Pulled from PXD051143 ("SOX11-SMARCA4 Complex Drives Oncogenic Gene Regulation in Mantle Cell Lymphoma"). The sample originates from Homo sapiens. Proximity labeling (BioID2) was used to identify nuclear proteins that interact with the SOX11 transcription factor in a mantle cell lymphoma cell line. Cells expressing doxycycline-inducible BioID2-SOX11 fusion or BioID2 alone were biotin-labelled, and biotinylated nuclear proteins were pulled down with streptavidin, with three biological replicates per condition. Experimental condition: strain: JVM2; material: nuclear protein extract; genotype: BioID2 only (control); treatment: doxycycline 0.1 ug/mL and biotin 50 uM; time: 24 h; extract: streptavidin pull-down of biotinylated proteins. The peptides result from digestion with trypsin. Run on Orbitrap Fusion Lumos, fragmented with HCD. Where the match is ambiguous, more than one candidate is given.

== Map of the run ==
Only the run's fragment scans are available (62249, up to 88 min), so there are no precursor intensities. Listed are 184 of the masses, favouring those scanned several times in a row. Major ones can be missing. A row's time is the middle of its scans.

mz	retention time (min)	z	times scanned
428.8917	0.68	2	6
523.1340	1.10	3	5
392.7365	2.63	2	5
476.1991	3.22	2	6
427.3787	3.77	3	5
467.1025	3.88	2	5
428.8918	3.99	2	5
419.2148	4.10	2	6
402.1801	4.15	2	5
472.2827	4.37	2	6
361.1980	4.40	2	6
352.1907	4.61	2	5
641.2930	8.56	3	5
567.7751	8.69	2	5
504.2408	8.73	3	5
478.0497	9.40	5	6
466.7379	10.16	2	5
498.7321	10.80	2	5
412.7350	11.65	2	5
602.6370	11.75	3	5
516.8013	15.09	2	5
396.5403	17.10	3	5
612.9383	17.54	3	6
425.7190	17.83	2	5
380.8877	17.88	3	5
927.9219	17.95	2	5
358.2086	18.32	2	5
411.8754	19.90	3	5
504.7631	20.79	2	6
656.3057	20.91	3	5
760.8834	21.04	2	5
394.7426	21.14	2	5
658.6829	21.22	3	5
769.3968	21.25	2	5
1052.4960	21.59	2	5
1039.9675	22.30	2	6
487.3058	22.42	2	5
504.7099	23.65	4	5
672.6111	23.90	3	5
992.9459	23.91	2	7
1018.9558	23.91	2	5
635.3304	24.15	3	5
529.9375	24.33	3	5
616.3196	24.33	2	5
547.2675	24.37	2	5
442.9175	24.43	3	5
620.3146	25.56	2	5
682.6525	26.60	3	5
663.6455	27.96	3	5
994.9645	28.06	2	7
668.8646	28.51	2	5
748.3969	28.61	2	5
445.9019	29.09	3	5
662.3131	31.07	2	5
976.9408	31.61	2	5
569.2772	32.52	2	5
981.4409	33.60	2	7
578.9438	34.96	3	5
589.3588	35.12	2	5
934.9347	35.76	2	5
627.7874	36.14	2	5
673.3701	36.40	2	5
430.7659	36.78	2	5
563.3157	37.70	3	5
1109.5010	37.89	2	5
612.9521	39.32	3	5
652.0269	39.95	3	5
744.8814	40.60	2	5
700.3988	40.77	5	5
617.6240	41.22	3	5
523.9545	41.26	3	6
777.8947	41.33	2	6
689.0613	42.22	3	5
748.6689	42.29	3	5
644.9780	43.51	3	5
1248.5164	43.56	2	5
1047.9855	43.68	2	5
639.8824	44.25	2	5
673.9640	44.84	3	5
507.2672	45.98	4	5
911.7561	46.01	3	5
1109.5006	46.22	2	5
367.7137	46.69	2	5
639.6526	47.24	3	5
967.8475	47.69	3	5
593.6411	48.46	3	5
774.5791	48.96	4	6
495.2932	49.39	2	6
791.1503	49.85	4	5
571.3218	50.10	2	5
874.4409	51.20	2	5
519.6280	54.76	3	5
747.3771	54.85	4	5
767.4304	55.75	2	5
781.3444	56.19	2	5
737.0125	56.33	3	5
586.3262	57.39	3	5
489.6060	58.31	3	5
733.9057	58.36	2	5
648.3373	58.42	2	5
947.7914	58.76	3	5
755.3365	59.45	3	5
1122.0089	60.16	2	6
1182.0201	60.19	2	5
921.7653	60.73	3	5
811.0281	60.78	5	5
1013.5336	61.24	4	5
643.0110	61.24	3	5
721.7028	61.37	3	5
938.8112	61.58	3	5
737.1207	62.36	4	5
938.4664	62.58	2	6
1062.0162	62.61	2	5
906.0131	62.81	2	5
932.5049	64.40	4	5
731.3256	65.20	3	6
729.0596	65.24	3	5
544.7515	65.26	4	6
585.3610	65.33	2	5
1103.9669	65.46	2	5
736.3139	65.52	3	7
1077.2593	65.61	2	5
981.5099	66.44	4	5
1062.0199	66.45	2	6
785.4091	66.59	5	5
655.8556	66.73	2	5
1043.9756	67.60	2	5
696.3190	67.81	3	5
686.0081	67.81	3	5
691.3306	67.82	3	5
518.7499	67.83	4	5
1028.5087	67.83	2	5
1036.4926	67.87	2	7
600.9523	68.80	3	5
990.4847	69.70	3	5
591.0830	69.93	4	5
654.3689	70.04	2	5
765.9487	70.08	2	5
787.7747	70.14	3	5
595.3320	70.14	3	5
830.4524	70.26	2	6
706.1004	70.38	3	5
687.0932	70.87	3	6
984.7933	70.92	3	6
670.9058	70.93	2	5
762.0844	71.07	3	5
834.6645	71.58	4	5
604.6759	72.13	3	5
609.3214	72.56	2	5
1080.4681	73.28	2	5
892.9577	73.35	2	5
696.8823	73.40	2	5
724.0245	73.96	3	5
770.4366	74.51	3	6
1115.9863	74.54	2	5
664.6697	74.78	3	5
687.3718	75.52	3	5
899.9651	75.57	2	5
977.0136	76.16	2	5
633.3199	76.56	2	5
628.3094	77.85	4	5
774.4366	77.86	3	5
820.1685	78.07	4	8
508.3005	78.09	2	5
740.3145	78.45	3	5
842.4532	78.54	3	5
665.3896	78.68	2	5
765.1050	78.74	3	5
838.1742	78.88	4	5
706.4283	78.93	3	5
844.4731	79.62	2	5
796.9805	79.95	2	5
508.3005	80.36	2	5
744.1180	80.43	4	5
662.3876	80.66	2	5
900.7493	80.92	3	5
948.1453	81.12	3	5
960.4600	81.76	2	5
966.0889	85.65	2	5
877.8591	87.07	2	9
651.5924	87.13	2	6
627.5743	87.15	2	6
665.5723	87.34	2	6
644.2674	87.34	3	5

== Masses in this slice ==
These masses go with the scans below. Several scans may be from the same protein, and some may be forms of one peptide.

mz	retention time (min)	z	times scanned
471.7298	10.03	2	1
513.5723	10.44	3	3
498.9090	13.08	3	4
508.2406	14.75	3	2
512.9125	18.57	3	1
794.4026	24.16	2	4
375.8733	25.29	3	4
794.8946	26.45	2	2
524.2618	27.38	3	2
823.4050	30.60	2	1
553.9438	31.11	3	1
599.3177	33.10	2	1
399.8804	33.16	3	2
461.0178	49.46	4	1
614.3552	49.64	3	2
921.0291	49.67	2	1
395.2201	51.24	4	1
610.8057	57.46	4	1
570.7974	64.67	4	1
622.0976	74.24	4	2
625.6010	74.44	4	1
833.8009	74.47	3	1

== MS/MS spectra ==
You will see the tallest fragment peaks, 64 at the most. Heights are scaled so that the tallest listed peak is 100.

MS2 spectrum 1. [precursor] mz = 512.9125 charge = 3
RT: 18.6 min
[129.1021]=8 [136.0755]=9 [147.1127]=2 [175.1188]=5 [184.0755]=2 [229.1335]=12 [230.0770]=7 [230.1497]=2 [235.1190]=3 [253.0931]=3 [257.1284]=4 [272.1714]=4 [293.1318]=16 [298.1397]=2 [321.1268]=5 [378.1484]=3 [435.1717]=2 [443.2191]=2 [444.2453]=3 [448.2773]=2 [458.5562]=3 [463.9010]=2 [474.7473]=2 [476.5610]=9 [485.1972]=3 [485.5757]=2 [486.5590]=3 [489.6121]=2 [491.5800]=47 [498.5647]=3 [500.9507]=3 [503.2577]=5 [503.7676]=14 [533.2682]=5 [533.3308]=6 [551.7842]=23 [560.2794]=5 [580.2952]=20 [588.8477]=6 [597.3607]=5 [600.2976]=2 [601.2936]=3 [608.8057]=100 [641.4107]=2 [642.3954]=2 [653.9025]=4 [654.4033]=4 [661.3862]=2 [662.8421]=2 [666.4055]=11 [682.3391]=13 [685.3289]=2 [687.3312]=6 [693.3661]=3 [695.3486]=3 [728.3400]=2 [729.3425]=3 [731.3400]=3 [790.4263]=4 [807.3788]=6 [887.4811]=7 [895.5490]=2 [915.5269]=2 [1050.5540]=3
Fragment assignments: 175.1188 = y1, 533.2682 = y5, 474.7473 = y9^2, 503.2577 = y10^2, 551.7842 = y11^2, 580.2952 = y12^2, 608.8057 = y13^2, 682.3391 = y14^2, 321.1268 = b2, 378.1484 = b3, 435.1717 = b4, 600.2976 = y13-17^2, 293.1318 = a2
Call: (+42.01)-MFGGPGTASRPSSSR
Confidence in the match: moderate, 80%
Also possible: another sequence or form - very low, 20%

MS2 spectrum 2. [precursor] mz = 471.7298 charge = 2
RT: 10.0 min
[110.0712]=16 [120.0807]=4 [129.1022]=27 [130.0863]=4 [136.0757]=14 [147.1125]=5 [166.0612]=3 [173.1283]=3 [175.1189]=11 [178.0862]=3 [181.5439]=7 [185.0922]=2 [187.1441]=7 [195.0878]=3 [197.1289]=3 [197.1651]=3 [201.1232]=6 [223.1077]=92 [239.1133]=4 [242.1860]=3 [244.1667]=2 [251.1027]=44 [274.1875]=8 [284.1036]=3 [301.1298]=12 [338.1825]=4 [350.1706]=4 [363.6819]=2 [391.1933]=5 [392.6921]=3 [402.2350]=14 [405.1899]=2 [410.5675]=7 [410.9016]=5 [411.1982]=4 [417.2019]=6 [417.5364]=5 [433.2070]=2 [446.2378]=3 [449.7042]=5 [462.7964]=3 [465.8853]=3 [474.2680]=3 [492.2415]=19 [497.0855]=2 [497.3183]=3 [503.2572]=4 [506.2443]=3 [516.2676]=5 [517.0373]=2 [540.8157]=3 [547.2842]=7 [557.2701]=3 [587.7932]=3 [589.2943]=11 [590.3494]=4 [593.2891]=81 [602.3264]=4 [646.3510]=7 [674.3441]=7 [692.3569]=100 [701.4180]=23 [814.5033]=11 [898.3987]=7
Fragment assignments: 175.1189 = y1, 391.1933 = y3, 492.2415 = y4, 593.2891 = y5, 692.3569 = y6, 251.1027 = b2, 350.1706 = b3, 674.3441 = y6-18, 433.2070 = b4-18, 223.1077 = a2, 173.1283 = int(VT-28), 201.1232 = int(VT), 136.0757 = imm. Y
Call: SYVTTS(+27.99)TR
Confidence in the match: moderate, 65%
Also possible: SYVTTST(+27.99)R - very low, 25%
The site of the modification is ambiguous.

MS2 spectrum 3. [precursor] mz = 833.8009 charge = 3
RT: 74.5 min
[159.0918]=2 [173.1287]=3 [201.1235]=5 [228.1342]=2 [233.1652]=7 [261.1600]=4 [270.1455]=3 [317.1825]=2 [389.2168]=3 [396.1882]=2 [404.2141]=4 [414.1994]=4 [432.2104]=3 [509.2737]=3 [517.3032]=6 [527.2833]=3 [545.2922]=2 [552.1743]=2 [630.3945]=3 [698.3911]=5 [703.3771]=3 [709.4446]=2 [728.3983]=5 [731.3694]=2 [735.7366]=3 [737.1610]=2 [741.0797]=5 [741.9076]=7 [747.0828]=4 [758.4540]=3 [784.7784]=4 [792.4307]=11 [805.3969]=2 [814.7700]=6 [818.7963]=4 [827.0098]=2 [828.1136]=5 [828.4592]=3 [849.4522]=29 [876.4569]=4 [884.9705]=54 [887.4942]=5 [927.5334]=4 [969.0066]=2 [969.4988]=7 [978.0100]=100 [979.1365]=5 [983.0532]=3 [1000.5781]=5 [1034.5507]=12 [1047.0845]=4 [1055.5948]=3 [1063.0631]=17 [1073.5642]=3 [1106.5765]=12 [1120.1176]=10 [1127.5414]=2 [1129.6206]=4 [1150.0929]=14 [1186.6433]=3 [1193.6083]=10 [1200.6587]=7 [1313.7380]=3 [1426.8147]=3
Fragment assignments: 389.2168 = y4, 517.3032 = y5, 630.3945 = y6, 758.4540 = y7, 887.4942 = y8, 1000.5781 = y9, 1129.6206 = y10, 1200.6587 = y11, 1313.7380 = y12, 1426.8147 = y13, 927.5334 = y16^2, 1055.5948 = y18^2, 1120.1176 = y19^2, 747.0828 = y19^3, 784.7784 = y20^3, 261.1600 = b2, 1073.5642 = b8, 1186.6433 = b9, 1047.0845 = b17-18^2, 233.1652 = a2, 828.1136 = p-17^3
Call: FLEQQNK(+72.02)ILLAELEQLKGQGK
Confidence in the match: moderate, 70%
Also possible: another sequence or form - very low, 30%

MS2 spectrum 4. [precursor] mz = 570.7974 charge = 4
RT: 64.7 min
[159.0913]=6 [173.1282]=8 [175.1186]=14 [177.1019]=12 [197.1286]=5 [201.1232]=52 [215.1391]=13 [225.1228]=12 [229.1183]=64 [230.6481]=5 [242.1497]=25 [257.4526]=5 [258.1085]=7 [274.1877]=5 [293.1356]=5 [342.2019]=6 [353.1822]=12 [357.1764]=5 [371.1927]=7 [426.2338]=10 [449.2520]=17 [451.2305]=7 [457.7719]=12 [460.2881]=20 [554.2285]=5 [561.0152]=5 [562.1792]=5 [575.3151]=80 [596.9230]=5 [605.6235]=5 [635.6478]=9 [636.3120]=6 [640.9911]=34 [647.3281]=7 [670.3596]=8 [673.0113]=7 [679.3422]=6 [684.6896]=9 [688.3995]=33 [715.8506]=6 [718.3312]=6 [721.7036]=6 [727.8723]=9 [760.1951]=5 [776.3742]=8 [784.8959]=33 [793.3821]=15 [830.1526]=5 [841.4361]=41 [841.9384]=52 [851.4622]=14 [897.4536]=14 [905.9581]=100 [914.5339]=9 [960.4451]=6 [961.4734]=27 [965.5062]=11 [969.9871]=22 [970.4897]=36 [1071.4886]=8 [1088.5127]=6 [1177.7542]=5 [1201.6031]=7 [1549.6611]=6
Fragment assignments: 175.1186 = y1, 274.1877 = y2, 460.2881 = y3, 230.6481 = y3^2, 575.3151 = y4, 688.3995 = y5, 851.4622 = y6, 426.2338 = y6^2, 965.5062 = y7, 670.3596 = y10^2, 727.8723 = y11^2, 784.8959 = y12^2, 841.4361 = y13^2, 905.9581 = y14^2, 969.9871 = y15^2, 684.6896 = y16^3, 229.1183 = b2, 342.2019 = b3, 776.3742 = y12-17^2, 961.4734 = y15-17^2, 201.1232 = a2, 242.1497 = int(LQ), 258.1085 = int(QE), 353.1822 = int(ELQ-18), 357.1764 = int(ELN), 371.1927 = int(ELQ), 841.9384 = y13^2 13C, 970.4897 = y15^2 13C
Call: VELQELNDRFANYIDK(+58.01)VR
Confidence in the match: moderate, 75%
Also possible: another sequence or form - very low, 25%

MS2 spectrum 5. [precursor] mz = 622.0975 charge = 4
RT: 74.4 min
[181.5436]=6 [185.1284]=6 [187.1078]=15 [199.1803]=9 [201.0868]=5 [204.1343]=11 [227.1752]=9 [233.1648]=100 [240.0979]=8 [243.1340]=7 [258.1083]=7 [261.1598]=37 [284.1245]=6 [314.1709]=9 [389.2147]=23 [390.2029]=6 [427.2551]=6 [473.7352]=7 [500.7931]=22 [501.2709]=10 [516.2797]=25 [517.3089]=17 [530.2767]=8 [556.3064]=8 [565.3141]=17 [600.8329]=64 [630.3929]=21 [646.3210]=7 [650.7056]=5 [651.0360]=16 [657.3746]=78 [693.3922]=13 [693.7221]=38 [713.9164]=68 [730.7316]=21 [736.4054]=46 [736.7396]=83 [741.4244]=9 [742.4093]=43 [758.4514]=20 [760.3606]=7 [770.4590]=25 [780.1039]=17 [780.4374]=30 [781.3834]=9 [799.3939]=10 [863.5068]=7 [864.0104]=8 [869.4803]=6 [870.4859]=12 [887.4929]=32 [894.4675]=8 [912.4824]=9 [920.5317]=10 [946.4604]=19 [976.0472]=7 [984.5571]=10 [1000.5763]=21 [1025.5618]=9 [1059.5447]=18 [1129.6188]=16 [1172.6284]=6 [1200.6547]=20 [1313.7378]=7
Fragment assignments: 204.1343 = y2, 389.2147 = y4, 517.3089 = y5, 630.3929 = y6, 758.4514 = y7, 887.4929 = y8, 1000.5763 = y9, 500.7931 = y9^2, 1129.6188 = y10, 565.3141 = y10^2, 1200.6547 = y11, 600.8329 = y11^2, 1313.7378 = y12, 657.3746 = y12^2, 713.9164 = y13^2, 770.4590 = y14^2, 863.5068 = y15^2, 920.5317 = y16^2, 984.5571 = y17^2, 742.4093 = y19^3, 780.1039 = y20^3, 261.1598 = b2, 390.2029 = b3, 646.3210 = b5, 760.3606 = b6, 946.4604 = b7, 473.7352 = b7^2, 1059.5447 = b8, 530.2767 = b8^2, 1172.6284 = b9, 187.1078 = y2-17, 741.4244 = y7-17, 869.4803 = y8-18, 556.3064 = y10-18^2, 233.1648 = a2, 185.1284 = int(LA), 199.1803 = int(IL-28), 201.0868 = int(AE), 227.1752 = int(IL), 240.0979 = int(EQ-18), 243.1340 = int(LE), 258.1083 = int(EQ), 314.1709 = int(LAE), 427.2551 = int(LLAE), 780.4374 = y20^3 13C, 864.0104 = y15^2 13C
Call: FLEQQNK(+58.01)ILLAELEQLKGQGK
Confidence in the match: moderate, 75%
Also possible: another sequence or form - very low, 25%

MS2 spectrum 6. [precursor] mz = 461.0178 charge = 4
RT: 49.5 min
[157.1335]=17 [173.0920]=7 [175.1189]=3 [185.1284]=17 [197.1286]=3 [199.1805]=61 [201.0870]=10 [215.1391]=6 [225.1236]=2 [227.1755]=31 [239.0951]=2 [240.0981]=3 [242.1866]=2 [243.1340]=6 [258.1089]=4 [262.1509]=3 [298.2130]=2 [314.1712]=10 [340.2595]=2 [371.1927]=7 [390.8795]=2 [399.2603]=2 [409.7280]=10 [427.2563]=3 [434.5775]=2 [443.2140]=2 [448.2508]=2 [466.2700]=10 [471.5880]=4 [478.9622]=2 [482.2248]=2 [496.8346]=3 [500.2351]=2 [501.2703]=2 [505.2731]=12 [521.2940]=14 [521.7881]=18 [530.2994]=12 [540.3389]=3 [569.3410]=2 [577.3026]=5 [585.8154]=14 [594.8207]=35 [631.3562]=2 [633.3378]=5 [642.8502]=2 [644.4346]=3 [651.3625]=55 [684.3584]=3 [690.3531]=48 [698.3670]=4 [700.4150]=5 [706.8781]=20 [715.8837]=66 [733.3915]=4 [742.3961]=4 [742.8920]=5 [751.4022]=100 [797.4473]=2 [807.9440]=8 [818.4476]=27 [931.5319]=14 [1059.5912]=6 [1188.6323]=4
Fragment assignments: 175.1189 = y1, 262.1509 = y2, 448.2508 = y3, 505.2731 = y4, 633.3378 = y5, 690.3531 = y6, 818.4476 = y7, 409.7280 = y7^2, 931.5319 = y8, 466.2700 = y8^2, 1059.5912 = y9, 530.2994 = y9^2, 1188.6323 = y10, 594.8207 = y10^2, 651.3625 = y11^2, 434.5775 = y11^3, 715.8837 = y12^2, 751.4022 = y13^2, 501.2703 = y13^3, 807.9440 = y14^2, 227.1755 = b2, 340.2595 = b3, 540.3389 = b5, 521.2940 = y9-18^2, 521.7881 = y9-17^2, 585.8154 = y10-18^2, 642.8502 = y11-17^2, 706.8781 = y12-18^2, 742.3961 = y13-18^2, 742.8920 = y13-17^2, 199.1805 = a2, 157.1335 = int(LA-28), 173.0920 = int(AE-28), 185.1284 = int(LA), 201.0870 = int(AE), 215.1391 = int(EL-28), 225.1236 = int(EL-18), 240.0981 = int(EQ-18), 242.1866 = int(LK), 243.1340 = int(EL), 258.1089 = int(EQ), 298.2130 = int(LLA), 314.1712 = int(LAE), 371.1927 = int(LEQ), 427.2563 = int(LLAE), 443.2140 = int(AELE), 500.2351 = int(ELEQ)
Call: ILLAELEQLKGQGK(+58.01)SR
Confidence in the match: moderate, 75%
Also possible: another sequence or form - very low, 25%

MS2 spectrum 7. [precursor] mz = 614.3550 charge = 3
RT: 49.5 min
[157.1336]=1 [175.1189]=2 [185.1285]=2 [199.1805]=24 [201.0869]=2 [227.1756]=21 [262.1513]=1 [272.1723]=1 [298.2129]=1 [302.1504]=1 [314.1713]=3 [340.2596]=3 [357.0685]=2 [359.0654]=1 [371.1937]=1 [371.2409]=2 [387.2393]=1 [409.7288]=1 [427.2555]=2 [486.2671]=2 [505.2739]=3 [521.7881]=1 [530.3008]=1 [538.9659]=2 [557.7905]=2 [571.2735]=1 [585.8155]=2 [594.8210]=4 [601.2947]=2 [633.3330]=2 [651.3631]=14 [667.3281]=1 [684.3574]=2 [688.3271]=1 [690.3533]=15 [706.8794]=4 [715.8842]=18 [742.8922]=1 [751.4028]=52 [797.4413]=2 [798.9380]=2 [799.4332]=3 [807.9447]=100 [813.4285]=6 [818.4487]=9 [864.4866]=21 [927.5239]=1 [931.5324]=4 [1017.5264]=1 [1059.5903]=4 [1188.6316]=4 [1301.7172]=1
Fragment assignments: 175.1189 = y1, 262.1513 = y2, 505.2739 = y4, 633.3330 = y5, 690.3533 = y6, 818.4487 = y7, 409.7288 = y7^2, 931.5324 = y8, 1059.5903 = y9, 530.3008 = y9^2, 1188.6316 = y10, 594.8210 = y10^2, 1301.7172 = y11, 651.3631 = y11^2, 715.8842 = y12^2, 751.4028 = y13^2, 807.9447 = y14^2, 538.9659 = y14^3, 864.4866 = y15^2, 227.1756 = b2, 340.2596 = b3, 521.7881 = y9-17^2, 585.8155 = y10-18^2, 706.8794 = y12-18^2, 742.8922 = y13-17^2, 798.9380 = y14-18^2, 799.4332 = y14-17^2, 199.1805 = a2, 157.1336 = int(LA-28), 185.1285 = int(LA), 201.0869 = int(AE), 298.2129 = int(LLA), 314.1713 = int(LAE), 371.1937 = int(LEQ), 427.2555 = int(LLAE)
Call: ILLAELEQLKGQGK(+58.01)SR
Confidence in the match: moderate, 75%
Also possible: another sequence or form - very low, 25%

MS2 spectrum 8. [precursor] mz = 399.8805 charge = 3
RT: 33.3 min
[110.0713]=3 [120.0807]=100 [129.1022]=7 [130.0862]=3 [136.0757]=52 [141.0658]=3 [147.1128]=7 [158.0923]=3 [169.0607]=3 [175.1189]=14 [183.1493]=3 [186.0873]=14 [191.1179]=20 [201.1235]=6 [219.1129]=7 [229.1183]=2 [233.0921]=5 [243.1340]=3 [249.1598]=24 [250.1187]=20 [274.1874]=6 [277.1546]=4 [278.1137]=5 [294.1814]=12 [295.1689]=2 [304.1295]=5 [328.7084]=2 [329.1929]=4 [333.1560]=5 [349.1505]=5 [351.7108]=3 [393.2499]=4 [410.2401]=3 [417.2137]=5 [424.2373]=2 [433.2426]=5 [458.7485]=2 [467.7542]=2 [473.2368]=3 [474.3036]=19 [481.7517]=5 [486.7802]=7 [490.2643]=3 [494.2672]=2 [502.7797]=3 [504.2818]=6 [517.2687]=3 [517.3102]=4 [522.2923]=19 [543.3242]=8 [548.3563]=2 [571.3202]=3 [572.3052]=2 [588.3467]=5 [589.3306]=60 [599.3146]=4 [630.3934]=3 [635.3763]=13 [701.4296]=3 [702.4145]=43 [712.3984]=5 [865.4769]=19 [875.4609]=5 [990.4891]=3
Fragment assignments: 175.1189 = y1, 274.1874 = y2, 474.3036 = y3, 589.3306 = y4, 295.1689 = y4^2, 702.4145 = y5, 351.7108 = y5^2, 865.4769 = y6, 433.2426 = y6^2, 490.2643 = y7^2, 219.1129 = b2, 333.1560 = b3, 158.0923 = y1-17, 571.3202 = y4-18, 572.3052 = y4-17, 424.2373 = y6-18^2, 481.7517 = y7-17^2, 517.2687 = y8-17^2, 191.1179 = a2, 599.3146 = p^2, 186.0873 = int(AN), 201.1235 = int(ID-28), 229.1183 = int(ID), 249.1598 = int(YI-28), 250.1187 = int(NY-28), 277.1546 = int(YI), 278.1137 = int(NY), 349.1505 = int(ANY), 120.0807 = imm. F, 136.0757 = imm. Y
Call: FANYIDK(+72.02)VR
Confidence in the match: moderate, 75%
Also possible: another sequence or form - very low, 25%

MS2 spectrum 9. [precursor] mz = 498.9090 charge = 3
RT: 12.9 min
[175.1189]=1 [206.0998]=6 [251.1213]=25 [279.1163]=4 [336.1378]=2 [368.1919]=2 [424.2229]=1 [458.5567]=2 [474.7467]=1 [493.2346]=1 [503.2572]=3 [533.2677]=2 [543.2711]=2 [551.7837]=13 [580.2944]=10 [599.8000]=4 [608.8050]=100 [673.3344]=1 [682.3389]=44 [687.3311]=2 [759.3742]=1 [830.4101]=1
Fragment assignments: 175.1189 = y1, 533.2677 = y5, 424.2229 = y8^2, 474.7467 = y9^2, 503.2572 = y10^2, 551.7837 = y11^2, 580.2944 = y12^2, 608.8050 = y13^2, 682.3389 = y14^2, 279.1163 = b2, 336.1378 = b3, 759.3742 = y7-17, 830.4101 = y8-17, 543.2711 = y11-17^2, 599.8000 = y13-18^2, 673.3344 = y14-18^2, 251.1213 = a2, 493.2346 = p-17^3
Call: MFGGPGTASRPSSSR
Confidence in the match: very high, 99%
Also possible: none

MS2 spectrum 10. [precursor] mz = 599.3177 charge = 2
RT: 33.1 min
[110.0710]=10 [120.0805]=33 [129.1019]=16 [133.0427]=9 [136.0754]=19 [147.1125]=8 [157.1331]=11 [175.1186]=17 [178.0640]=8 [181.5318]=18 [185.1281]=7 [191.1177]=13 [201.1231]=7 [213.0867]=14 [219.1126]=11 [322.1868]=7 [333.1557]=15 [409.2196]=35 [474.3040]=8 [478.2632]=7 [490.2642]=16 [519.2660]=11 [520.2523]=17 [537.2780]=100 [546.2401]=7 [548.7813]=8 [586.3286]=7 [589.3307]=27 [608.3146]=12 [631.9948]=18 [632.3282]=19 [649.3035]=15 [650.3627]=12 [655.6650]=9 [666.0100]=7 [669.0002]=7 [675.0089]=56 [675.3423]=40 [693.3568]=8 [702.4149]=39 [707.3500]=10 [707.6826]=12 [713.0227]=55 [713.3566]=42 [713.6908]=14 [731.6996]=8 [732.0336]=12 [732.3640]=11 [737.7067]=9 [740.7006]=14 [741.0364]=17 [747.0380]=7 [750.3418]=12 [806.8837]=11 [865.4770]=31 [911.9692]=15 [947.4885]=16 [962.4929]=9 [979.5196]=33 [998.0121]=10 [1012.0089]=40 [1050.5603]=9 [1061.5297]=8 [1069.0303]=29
Fragment assignments: 175.1186 = y1, 474.3040 = y3, 589.3307 = y4, 702.4149 = y5, 865.4770 = y6, 979.5196 = y7, 490.2642 = y7^2, 1050.5603 = y8, 219.1126 = b2, 333.1557 = b3, 962.4929 = y7-17, 191.1177 = a2, 120.0805 = imm. F, 136.0754 = imm. Y
Call: FANYIDK(+72.02)VR
Confidence in the match: moderate, 70%
Also possible: another sequence or form - very low, 30%

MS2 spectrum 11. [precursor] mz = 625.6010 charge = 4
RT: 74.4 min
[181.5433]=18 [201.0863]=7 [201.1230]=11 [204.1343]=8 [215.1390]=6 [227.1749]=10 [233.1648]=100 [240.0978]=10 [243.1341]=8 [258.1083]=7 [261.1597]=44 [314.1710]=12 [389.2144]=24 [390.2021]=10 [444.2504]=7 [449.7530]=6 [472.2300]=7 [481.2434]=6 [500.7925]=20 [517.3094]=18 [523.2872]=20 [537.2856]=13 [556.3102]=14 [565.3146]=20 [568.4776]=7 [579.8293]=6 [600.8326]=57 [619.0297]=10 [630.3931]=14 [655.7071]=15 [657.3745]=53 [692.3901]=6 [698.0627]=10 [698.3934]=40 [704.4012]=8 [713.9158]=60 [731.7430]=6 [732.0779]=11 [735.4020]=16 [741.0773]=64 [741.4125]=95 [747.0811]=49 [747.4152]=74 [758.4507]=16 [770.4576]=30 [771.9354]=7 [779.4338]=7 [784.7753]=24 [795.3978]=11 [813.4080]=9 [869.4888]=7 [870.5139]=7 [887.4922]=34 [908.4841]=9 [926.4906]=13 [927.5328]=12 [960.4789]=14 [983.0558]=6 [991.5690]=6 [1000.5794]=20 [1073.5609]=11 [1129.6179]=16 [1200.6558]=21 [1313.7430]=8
Fragment assignments: 204.1343 = y2, 389.2144 = y4, 517.3094 = y5, 630.3931 = y6, 758.4507 = y7, 887.4922 = y8, 444.2504 = y8^2, 1000.5794 = y9, 500.7925 = y9^2, 1129.6179 = y10, 565.3146 = y10^2, 1200.6558 = y11, 600.8326 = y11^2, 1313.7430 = y12, 657.3745 = y12^2, 713.9158 = y13^2, 770.4576 = y14^2, 870.5139 = y15^2, 927.5328 = y16^2, 991.5690 = y17^2, 747.0811 = y19^3, 784.7753 = y20^3, 261.1597 = b2, 390.2021 = b3, 960.4789 = b7, 1073.5609 = b8, 537.2856 = b8^2, 704.4012 = b17^3, 869.4888 = y8-18, 556.3102 = y10-18^2, 472.2300 = b7-17^2, 926.4906 = b15-18^2, 233.1648 = a2, 201.0863 = int(AE), 215.1390 = int(LE-28), 227.1749 = int(IL), 240.0978 = int(EQ-18), 243.1341 = int(LE), 258.1083 = int(EQ), 314.1710 = int(LAE), 747.4152 = y19^3 13C
Call: FLEQQNK(+72.02)ILLAELEQLKGQGK
Confidence in the match: moderate, 75%
Also possible: another sequence or form - very low, 25%

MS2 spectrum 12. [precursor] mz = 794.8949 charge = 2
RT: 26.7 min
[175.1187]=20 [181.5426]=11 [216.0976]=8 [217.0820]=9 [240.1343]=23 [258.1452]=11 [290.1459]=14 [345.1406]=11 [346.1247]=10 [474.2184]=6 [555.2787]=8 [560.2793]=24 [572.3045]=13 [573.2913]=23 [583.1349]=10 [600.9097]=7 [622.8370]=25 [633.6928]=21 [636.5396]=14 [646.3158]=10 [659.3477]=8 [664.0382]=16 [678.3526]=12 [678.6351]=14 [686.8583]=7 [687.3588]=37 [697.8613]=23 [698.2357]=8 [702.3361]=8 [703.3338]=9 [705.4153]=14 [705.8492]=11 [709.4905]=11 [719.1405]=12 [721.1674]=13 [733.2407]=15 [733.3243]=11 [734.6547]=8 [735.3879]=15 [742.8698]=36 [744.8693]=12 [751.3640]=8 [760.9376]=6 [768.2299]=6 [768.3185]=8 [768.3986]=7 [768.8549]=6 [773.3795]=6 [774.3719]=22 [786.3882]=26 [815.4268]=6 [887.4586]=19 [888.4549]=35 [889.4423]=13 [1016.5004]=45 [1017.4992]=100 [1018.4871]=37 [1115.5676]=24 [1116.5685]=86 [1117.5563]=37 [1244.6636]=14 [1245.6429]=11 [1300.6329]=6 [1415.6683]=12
Fragment assignments: 175.1187 = y1, 290.1459 = y2, 646.3158 = y5, 774.3719 = y6, 887.4586 = y7, 1016.5004 = y8, 1115.5676 = y9, 686.8583 = y11^2, 217.0820 = b2, 346.1247 = b3, 474.2184 = b4, 573.2913 = b5, 702.3361 = b6, 555.2787 = b5-18, 786.3882 = p-17^2
Call: TN(+0.98)EKVELQELNDR
Confidence in the match: moderate, 75%
Also possible: another sequence or form - very low, 25%

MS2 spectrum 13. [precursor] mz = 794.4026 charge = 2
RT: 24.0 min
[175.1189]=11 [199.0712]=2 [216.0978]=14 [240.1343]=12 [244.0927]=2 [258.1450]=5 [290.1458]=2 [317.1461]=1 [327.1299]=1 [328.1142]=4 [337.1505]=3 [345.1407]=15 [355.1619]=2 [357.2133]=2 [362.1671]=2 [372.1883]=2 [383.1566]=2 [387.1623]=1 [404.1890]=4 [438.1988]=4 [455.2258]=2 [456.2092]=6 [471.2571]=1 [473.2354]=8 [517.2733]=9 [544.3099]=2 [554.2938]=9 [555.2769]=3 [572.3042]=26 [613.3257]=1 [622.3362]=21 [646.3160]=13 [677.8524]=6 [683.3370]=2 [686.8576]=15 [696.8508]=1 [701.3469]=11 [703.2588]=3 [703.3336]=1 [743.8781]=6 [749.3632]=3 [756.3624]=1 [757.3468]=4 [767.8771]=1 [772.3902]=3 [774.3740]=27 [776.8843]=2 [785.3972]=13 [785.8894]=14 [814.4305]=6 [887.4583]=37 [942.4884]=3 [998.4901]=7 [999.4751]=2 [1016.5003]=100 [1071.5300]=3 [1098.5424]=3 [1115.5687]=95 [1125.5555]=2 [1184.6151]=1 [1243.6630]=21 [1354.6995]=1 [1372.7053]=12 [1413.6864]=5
Fragment assignments: 175.1189 = y1, 290.1458 = y2, 404.1890 = y3, 517.2733 = y4, 646.3160 = y5, 774.3740 = y6, 887.4583 = y7, 1016.5003 = y8, 1115.5687 = y9, 1243.6630 = y10, 622.3362 = y10^2, 1372.7053 = y11, 686.8576 = y11^2, 743.8781 = y12^2, 216.0978 = b2, 345.1407 = b3, 473.2354 = b4, 572.3042 = b5, 701.3469 = b6, 814.4305 = b7, 942.4884 = b8, 1071.5300 = b9, 1184.6151 = b10, 1413.6864 = b12, 387.1623 = y3-17, 756.3624 = y6-18, 757.3468 = y6-17, 998.4901 = y8-18, 999.4751 = y8-17, 1098.5424 = y9-17, 613.3257 = y10-18^2, 1354.6995 = y11-18, 677.8524 = y11-18^2, 199.0712 = b2-17, 327.1299 = b3-18, 328.1142 = b3-17, 455.2258 = b4-18, 456.2092 = b4-17, 554.2938 = b5-18, 555.2769 = b5-17, 683.3370 = b6-18, 317.1461 = a3, 544.3099 = a5, 785.3972 = p-18^2, 785.8894 = p-17^2, 240.1343 = int(EK-18), 244.0927 = int(NE), 258.1450 = int(EK), 357.2133 = int(EKV), 372.1883 = int(NEK), 471.2571 = int(NEKV)
Call: TNEKVELQELNDR
Confidence in the match: very high, 99%
Also possible: none

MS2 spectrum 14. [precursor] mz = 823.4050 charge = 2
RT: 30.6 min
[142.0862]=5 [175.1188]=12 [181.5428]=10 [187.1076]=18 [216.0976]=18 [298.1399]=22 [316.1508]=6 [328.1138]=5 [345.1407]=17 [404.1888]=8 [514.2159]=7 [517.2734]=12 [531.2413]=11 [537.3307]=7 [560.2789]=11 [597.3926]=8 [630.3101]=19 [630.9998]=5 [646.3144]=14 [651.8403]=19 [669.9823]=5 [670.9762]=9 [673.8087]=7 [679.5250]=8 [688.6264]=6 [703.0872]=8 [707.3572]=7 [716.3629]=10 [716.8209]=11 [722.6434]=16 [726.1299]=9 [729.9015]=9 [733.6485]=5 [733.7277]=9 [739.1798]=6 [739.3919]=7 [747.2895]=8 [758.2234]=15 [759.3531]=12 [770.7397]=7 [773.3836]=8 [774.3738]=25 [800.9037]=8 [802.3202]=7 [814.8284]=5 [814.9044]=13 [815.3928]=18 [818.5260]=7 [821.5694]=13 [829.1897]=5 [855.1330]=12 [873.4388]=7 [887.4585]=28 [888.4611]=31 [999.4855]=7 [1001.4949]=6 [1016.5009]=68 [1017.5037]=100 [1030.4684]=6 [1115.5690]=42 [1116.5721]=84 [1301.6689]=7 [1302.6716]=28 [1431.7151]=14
Compared with scan 13, this peptide measures about 58.00 Da heavier. Shared peaks include scan 13's y1, y3, y4, y5, y6, y7, y8 and y9. Moved by the same mass: that scan's b4 to 531.2413, b5 to 630.3101, b6 to 759.3531, y10 to 1301.6689.
Fragment assignments: 175.1188 = y1, 404.1888 = y3, 517.2734 = y4, 646.3144 = y5, 774.3738 = y6, 887.4585 = y7, 1016.5009 = y8, 1115.5690 = y9, 1301.6689 = y10, 216.0976 = b2, 345.1407 = b3, 531.2413 = b4, 630.3101 = b5, 759.3531 = b6, 328.1138 = b3-17, 514.2159 = b4-17, 888.4611 = y7 13C
Call: TNEK(+58.01)VELQELNDR
Confidence in the match: moderate, 75%
Also possible: another sequence or form - very low, 25%

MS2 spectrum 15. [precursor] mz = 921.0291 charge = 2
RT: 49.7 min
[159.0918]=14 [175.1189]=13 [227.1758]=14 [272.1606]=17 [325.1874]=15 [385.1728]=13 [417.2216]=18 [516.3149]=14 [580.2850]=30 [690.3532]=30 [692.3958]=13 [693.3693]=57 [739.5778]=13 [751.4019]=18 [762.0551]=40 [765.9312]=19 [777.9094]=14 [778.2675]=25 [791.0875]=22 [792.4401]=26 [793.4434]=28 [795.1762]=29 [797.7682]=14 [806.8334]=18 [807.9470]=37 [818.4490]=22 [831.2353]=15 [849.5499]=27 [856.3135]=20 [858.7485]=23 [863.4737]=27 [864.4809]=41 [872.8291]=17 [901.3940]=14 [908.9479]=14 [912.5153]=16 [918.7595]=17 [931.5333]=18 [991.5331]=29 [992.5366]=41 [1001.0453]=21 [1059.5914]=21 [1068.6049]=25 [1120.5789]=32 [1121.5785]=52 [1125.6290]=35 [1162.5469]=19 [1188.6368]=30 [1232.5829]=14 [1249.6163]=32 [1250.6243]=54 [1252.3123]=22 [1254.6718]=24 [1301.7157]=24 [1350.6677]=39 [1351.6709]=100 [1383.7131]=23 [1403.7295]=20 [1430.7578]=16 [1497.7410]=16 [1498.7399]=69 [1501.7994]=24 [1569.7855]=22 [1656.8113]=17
Fragment assignments: 175.1189 = y1, 690.3532 = y6, 818.4490 = y7, 931.5333 = y8, 1059.5914 = y9, 1188.6368 = y10, 1301.7157 = y11, 1430.7578 = y12, 1501.7994 = y13, 751.4019 = y13^2, 807.9470 = y14^2, 864.4809 = y15^2, 227.1758 = b2, 912.5153 = p-17^2
Call: ILLAELEQLKGQGK(+58.01)SR
Confidence in the match: moderate, 70%
Also possible: another sequence or form - very low, 30%

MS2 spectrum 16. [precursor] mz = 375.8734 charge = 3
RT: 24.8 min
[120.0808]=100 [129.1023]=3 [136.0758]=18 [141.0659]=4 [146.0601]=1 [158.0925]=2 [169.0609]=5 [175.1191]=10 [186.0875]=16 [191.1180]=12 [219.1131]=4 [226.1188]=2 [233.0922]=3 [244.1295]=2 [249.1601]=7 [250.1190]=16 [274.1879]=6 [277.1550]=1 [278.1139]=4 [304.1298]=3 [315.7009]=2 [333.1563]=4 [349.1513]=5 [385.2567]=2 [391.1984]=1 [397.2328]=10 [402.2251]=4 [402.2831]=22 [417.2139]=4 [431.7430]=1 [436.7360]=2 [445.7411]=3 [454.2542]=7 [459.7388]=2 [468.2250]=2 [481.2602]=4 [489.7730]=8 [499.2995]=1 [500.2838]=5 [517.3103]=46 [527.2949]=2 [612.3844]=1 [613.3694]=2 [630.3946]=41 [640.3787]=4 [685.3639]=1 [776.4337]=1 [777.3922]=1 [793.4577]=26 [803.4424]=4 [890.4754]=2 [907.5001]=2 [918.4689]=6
Fragment assignments: 175.1191 = y1, 274.1879 = y2, 402.2831 = y3, 517.3103 = y4, 630.3946 = y5, 315.7009 = y5^2, 793.4577 = y6, 397.2328 = y6^2, 907.5001 = y7, 454.2542 = y7^2, 489.7730 = y8^2, 219.1131 = b2, 333.1563 = b3, 158.0925 = y1-17, 385.2567 = y3-17, 499.2995 = y4-18, 500.2838 = y4-17, 612.3844 = y5-18, 613.3694 = y5-17, 776.4337 = y6-17, 890.4754 = y7-17, 445.7411 = y7-17^2, 481.2602 = y8-17^2, 191.1180 = a2, 186.0875 = int(AN), 244.1295 = int(DK), 249.1601 = int(YI-28), 250.1190 = int(NY-28), 277.1550 = int(YI), 278.1139 = int(NY), 349.1513 = int(ANY), 391.1984 = int(NYI), 120.0808 = imm. F, 136.0758 = imm. Y
Call: FANYIDKVR
Confidence in the match: very high, 99%
Also possible: none

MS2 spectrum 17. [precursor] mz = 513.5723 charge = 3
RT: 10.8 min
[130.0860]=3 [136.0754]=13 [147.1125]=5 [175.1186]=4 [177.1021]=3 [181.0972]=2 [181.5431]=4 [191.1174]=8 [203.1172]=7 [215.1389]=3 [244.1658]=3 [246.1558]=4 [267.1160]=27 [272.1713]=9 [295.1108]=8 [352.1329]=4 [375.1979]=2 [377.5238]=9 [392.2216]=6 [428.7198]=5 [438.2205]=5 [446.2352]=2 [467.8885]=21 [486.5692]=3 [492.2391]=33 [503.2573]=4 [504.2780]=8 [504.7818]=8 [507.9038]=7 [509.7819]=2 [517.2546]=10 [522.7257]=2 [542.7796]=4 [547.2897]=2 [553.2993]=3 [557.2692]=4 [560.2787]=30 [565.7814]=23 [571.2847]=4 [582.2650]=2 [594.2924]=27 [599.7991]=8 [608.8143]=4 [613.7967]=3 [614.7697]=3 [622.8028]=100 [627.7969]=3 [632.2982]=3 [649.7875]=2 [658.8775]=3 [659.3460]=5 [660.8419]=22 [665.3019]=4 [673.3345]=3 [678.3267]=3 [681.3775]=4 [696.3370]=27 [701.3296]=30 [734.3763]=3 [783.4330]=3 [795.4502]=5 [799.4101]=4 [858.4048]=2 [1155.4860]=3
Fragment assignments: 175.1186 = y1, 438.2205 = y8^2, 517.2546 = y10^2, 565.7814 = y11^2, 594.2924 = y12^2, 622.8028 = y13^2, 696.3370 = y14^2, 295.1108 = b2, 352.1329 = b3, 858.4048 = y8-17, 557.2692 = y11-17^2, 613.7967 = y13-18^2, 267.1160 = a2, 492.2391 = p-64^3
Call: M(+15.99)FGGPGTAS(+27.99)RPSSSR
Confidence in the match: very low, 20%
Also possible: M(+15.99)FGGPGTASRPS(+27.99)SSR - very low, 20%; M(+15.99)FGGPGTASRPSS(+27.99)SR - very low, 20%; M(+15.99)FGGPGTASRPSSS(+27.99)R - very low, 20%
The site of the modification is ambiguous.

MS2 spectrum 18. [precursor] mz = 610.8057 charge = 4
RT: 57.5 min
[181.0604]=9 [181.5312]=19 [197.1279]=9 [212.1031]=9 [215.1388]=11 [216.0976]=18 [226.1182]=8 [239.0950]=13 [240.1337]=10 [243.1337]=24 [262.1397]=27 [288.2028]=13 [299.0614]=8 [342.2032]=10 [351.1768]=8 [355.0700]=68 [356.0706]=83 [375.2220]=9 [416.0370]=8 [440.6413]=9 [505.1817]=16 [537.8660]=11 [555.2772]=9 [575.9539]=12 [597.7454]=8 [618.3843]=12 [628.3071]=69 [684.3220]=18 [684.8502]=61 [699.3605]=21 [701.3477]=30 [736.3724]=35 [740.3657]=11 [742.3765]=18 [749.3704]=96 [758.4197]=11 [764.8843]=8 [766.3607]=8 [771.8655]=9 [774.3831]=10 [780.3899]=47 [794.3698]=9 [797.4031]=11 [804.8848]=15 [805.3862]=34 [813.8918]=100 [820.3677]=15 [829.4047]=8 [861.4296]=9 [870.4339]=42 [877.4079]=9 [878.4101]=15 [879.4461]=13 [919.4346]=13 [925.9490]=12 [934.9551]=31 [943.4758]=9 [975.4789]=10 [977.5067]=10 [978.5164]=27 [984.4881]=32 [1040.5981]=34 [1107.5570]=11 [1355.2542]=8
Fragment assignments: 262.1397 = y2, 375.2220 = y3, 870.4339 = y7, 628.3071 = y10^2, 684.8502 = y11^2, 749.3704 = y12^2, 813.8918 = y13^2, 934.9551 = y15^2, 984.4881 = y16^2, 699.3605 = y17^3, 742.3765 = y18^3, 780.3899 = y19^3, 216.0976 = b2, 701.3477 = b6, 351.1768 = b6^2, 943.4758 = b8, 740.3657 = y12-18^2, 804.8848 = y13-18^2, 805.3862 = y13-17^2, 861.4296 = y14-18^2, 925.9490 = y15-18^2, 975.4789 = y16-18^2, 555.2772 = b5-17, 684.3220 = b6-17, 797.4031 = b7-17, 215.1388 = int(EL-28), 243.1337 = int(EL), 342.2032 = int(VEL)
Call: TNEKVELQ(+0.98)ELNDRFANYIDK
Confidence in the match: very high, 99%
Also possible: none

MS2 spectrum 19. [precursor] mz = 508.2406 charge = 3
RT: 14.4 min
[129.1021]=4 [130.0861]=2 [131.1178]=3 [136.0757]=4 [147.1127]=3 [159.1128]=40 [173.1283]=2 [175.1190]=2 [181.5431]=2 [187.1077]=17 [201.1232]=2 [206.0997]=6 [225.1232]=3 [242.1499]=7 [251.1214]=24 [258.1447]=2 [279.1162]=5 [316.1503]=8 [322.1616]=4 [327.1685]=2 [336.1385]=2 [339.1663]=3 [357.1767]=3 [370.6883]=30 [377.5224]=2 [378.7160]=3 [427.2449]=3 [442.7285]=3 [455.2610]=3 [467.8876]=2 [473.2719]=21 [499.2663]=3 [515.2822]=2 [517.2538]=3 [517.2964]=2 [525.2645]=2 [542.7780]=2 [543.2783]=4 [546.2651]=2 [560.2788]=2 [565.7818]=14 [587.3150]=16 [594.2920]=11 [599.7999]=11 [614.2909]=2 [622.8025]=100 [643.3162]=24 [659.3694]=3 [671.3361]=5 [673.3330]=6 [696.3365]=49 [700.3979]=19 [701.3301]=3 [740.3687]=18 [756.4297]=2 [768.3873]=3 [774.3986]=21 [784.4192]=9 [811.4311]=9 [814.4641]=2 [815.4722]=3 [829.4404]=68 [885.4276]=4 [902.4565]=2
Fragment assignments: 175.1190 = y1, 517.2538 = y10^2, 565.7818 = y11^2, 594.2920 = y12^2, 622.8025 = y13^2, 696.3365 = y14^2, 279.1162 = b2, 336.1385 = b3, 614.2909 = y13-17^2, 251.1214 = a2, 327.1685 = int(PGTA)
Call: MFGGPGTAS(+27.99)RPSSSR
Confidence in the match: very low, 10%
Also possible: MFGGPGTASRPS(+27.99)SSR - very low, 10%; MFGGPGTASRPSS(+27.99)SR - very low, 10%; MFGGPGTASRPSSS(+27.99)R - very low, 10%; another sequence or form - low, 60%
The site of the modification is ambiguous.

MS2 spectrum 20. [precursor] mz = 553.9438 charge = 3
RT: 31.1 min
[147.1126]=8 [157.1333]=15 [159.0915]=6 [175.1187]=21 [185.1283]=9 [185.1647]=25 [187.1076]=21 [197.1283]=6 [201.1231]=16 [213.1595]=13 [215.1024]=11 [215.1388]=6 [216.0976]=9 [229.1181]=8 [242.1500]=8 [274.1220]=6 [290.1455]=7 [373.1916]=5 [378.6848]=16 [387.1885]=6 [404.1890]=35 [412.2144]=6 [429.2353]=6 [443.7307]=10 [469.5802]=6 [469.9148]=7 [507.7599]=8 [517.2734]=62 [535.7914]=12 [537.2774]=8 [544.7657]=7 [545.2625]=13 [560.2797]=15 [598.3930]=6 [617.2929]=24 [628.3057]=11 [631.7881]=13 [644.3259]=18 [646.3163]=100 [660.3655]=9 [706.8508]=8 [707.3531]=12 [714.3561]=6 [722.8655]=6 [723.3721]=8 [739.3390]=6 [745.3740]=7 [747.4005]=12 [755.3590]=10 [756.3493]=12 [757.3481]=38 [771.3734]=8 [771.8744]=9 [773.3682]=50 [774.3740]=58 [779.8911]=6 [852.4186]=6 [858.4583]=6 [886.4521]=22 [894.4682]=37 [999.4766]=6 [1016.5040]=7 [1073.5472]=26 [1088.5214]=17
Fragment assignments: none
Call: not identified

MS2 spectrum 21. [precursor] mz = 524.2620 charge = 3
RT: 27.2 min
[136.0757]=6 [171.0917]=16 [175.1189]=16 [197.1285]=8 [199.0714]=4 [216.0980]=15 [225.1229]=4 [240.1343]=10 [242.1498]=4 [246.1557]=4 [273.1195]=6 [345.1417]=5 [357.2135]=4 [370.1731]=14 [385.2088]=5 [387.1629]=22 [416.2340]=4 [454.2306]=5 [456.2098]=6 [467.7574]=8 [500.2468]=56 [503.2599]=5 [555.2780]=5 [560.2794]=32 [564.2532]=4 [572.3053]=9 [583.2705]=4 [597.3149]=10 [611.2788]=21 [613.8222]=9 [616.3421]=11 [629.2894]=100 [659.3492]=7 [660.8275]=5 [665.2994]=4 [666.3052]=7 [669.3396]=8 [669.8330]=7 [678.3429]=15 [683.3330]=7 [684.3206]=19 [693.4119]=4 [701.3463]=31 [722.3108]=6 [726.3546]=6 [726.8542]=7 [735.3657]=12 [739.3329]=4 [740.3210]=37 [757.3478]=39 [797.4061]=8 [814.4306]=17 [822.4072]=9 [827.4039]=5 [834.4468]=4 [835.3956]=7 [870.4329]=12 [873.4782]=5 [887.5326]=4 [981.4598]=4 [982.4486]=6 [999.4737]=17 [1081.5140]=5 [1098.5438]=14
Compared with scan 13, the neutral mass is about 17.03 Da lighter. Recurring here: scan 13's b2, b3, b5, b6, b7 and y1. Moved by the same mass: scan 13's y3 to 387.1629, y4 to 500.2468, y5 to 629.2894, y6 to 757.3478, y7 to 870.4329.
Fragment assignments: 175.1189 = y1, 387.1629 = y3, 500.2468 = y4, 629.2894 = y5, 757.3478 = y6, 870.4329 = y7, 999.4737 = y8, 1098.5438 = y9, 613.8222 = y10^2, 678.3429 = y11^2, 735.3657 = y12^2, 216.0980 = b2, 345.1417 = b3, 572.3053 = b5, 701.3463 = b6, 814.4306 = b7, 273.1195 = y2-17, 611.2788 = y5-18, 739.3329 = y6-18, 740.3210 = y6-17, 370.1731 = y6-18^2, 981.4598 = y8-18, 982.4486 = y8-17, 1081.5140 = y9-17, 669.3396 = y11-18^2, 669.8330 = y11-17^2, 726.3546 = y12-18^2, 726.8542 = y12-17^2, 199.0714 = b2-17, 456.2098 = b4-17, 555.2780 = b5-17, 683.3330 = b6-18, 684.3206 = b6-17, 797.4061 = b7-17, 242.1498 = int(LQ), 357.2135 = int(EKV)
Call: TNEKVELQELN(-17.03)DR
Confidence in the match: moderate, 70%
Also possible: another sequence or form - very low, 30%

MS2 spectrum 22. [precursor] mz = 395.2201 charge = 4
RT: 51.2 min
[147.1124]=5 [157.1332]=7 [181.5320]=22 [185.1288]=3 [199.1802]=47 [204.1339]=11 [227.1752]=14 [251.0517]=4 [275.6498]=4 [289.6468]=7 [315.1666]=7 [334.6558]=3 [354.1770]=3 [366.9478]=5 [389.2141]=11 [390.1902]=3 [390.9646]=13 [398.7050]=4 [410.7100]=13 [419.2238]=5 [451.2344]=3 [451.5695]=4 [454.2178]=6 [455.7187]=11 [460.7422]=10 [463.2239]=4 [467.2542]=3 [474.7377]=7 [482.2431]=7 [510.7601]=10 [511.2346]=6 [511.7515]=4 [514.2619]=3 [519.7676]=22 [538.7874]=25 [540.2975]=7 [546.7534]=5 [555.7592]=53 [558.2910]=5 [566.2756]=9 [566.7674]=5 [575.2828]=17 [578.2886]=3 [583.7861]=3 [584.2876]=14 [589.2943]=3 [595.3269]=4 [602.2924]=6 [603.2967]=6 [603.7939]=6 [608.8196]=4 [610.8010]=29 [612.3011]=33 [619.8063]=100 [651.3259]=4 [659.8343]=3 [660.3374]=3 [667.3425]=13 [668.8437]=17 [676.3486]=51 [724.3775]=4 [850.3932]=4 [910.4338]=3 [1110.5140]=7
Fragment assignments: 147.1124 = y1, 204.1339 = y2, 389.2141 = y4, 463.2239 = y8^2, 519.7676 = y9^2, 584.2876 = y10^2, 619.8063 = y11^2, 676.3486 = y12^2, 451.2344 = y12^3, 366.9478 = y13^4, 227.1752 = b2, 595.3269 = b10^2, 315.1666 = y3-17, 454.2178 = y8-18^2, 510.7601 = y9-18^2, 575.2828 = y10-18^2, 610.8010 = y11-18^2, 667.3425 = y12-18^2, 724.3775 = y13-17^2, 199.1802 = a2, 390.9646 = p-17^4, 157.1332 = int(LA-28), 185.1288 = int(LA), 451.5695 = y12^3 13C
Call: ILLAELEQLKGQGK with a calcium ion in place of two protons (+37.947 Da) (unlocalised)
Confidence in the match: high, 90%
Also possible: none

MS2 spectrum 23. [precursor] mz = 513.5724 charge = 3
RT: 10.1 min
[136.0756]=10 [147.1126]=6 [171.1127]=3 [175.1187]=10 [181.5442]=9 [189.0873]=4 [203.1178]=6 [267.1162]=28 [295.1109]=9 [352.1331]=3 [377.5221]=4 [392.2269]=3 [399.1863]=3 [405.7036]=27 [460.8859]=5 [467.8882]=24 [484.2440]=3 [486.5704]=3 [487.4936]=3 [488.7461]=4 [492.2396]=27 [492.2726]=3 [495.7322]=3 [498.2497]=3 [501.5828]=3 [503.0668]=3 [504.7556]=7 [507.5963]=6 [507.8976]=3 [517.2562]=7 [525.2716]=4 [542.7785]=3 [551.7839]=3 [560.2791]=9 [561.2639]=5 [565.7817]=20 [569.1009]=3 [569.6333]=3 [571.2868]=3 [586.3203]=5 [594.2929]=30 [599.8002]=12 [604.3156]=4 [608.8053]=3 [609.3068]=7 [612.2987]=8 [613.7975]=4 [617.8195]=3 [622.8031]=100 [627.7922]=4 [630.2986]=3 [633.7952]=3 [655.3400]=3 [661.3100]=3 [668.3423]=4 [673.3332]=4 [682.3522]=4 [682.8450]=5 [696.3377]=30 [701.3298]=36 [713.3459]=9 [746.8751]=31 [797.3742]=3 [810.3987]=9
Fragment assignments: 175.1187 = y1, 561.2639 = y5, 488.7461 = y9^2, 517.2562 = y10^2, 565.7817 = y11^2, 594.2929 = y12^2, 622.8031 = y13^2, 696.3377 = y14^2, 295.1109 = b2, 352.1331 = b3, 613.7975 = y13-18^2, 267.1162 = a2, 492.2396 = p-64^3, 507.8976 = p-17^3
Call: M(+15.99)FGGPGTASRPS(+27.99)SSR
Confidence in the match: very low, 30%
Also possible: M(+15.99)FGGPGTASRPSS(+27.99)SR - very low, 30%; M(+15.99)FGGPGTASRPSSS(+27.99)R - very low, 30%
The site of the modification is ambiguous.

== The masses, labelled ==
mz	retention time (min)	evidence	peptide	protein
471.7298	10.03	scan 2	SYVTTS(+27.99)TR (site uncertain)	VIM
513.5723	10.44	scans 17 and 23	M(+15.99)FGGPGTASRPS(+27.99)SSR (site uncertain)	VIM
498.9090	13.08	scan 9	MFGGPGTASRPSSSR	VIM
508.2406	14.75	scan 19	MFGGPGTAS(+27.99)RPSSSR (only a guess)	VIM, if the peptide is right
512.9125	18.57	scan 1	(+42.01)-MFGGPGTASRPSSSR (uncertain)	VIM, if the peptide is right
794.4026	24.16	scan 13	TNEKVELQELNDR	VIM (or a close relative)
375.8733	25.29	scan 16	FANYIDKVR	VIM
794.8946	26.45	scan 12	TN(+0.98)EKVELQELNDR (uncertain)	VIM (or a close relative), if the peptide is right
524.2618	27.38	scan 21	TNEKVELQELN(-17.03)DR (uncertain)	VIM (or a close relative), if the peptide is right
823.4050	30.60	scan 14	TNEK(+58.01)VELQELNDR (uncertain)	VIM (or a close relative), if the peptide is right
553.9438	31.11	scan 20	unknown	-
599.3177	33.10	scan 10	FANYIDK(+72.02)VR (uncertain)	VIM, if the peptide is right
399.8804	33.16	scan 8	FANYIDK(+72.02)VR (uncertain)	VIM, if the peptide is right
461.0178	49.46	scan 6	ILLAELEQLKGQGK(+58.01)SR (uncertain)	VIM, if the peptide is right
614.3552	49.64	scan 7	ILLAELEQLKGQGK(+58.01)SR (uncertain)	VIM, if the peptide is right
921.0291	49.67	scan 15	ILLAELEQLKGQGK(+58.01)SR (uncertain)	VIM, if the peptide is right
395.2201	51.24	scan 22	ILLAELEQLKGQGK + a calcium ion in place of two protons (+37.947 Da) (site open)	VIM
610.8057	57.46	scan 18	TNEKVELQ(+0.98)ELNDRFANYIDK	VIM
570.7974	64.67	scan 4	VELQELNDRFANYIDK(+58.01)VR (uncertain)	VIM, if the peptide is right
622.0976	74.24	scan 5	FLEQQNK(+58.01)ILLAELEQLKGQGK (uncertain)	VIM, if the peptide is right
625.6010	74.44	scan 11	FLEQQNK(+72.02)ILLAELEQLKGQGK (uncertain)	VIM, if the peptide is right
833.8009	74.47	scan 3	FLEQQNK(+72.02)ILLAELEQLKGQGK (uncertain)	VIM, if the peptide is right

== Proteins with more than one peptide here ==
- Scans 2, 9, 13, 16, 17, 18, 22 and 23: 6 peptides of Vimentin (VIM, P08670). These scans cover residues 14-36, 101-122 and 130-143 of its 466 residues. 1 of the peptides could also come from a close relative. Scans 1, 3, 4, 5, 6, 7, 8, 10, 11, 12, 14, 15, 19 and 21 may belong here too.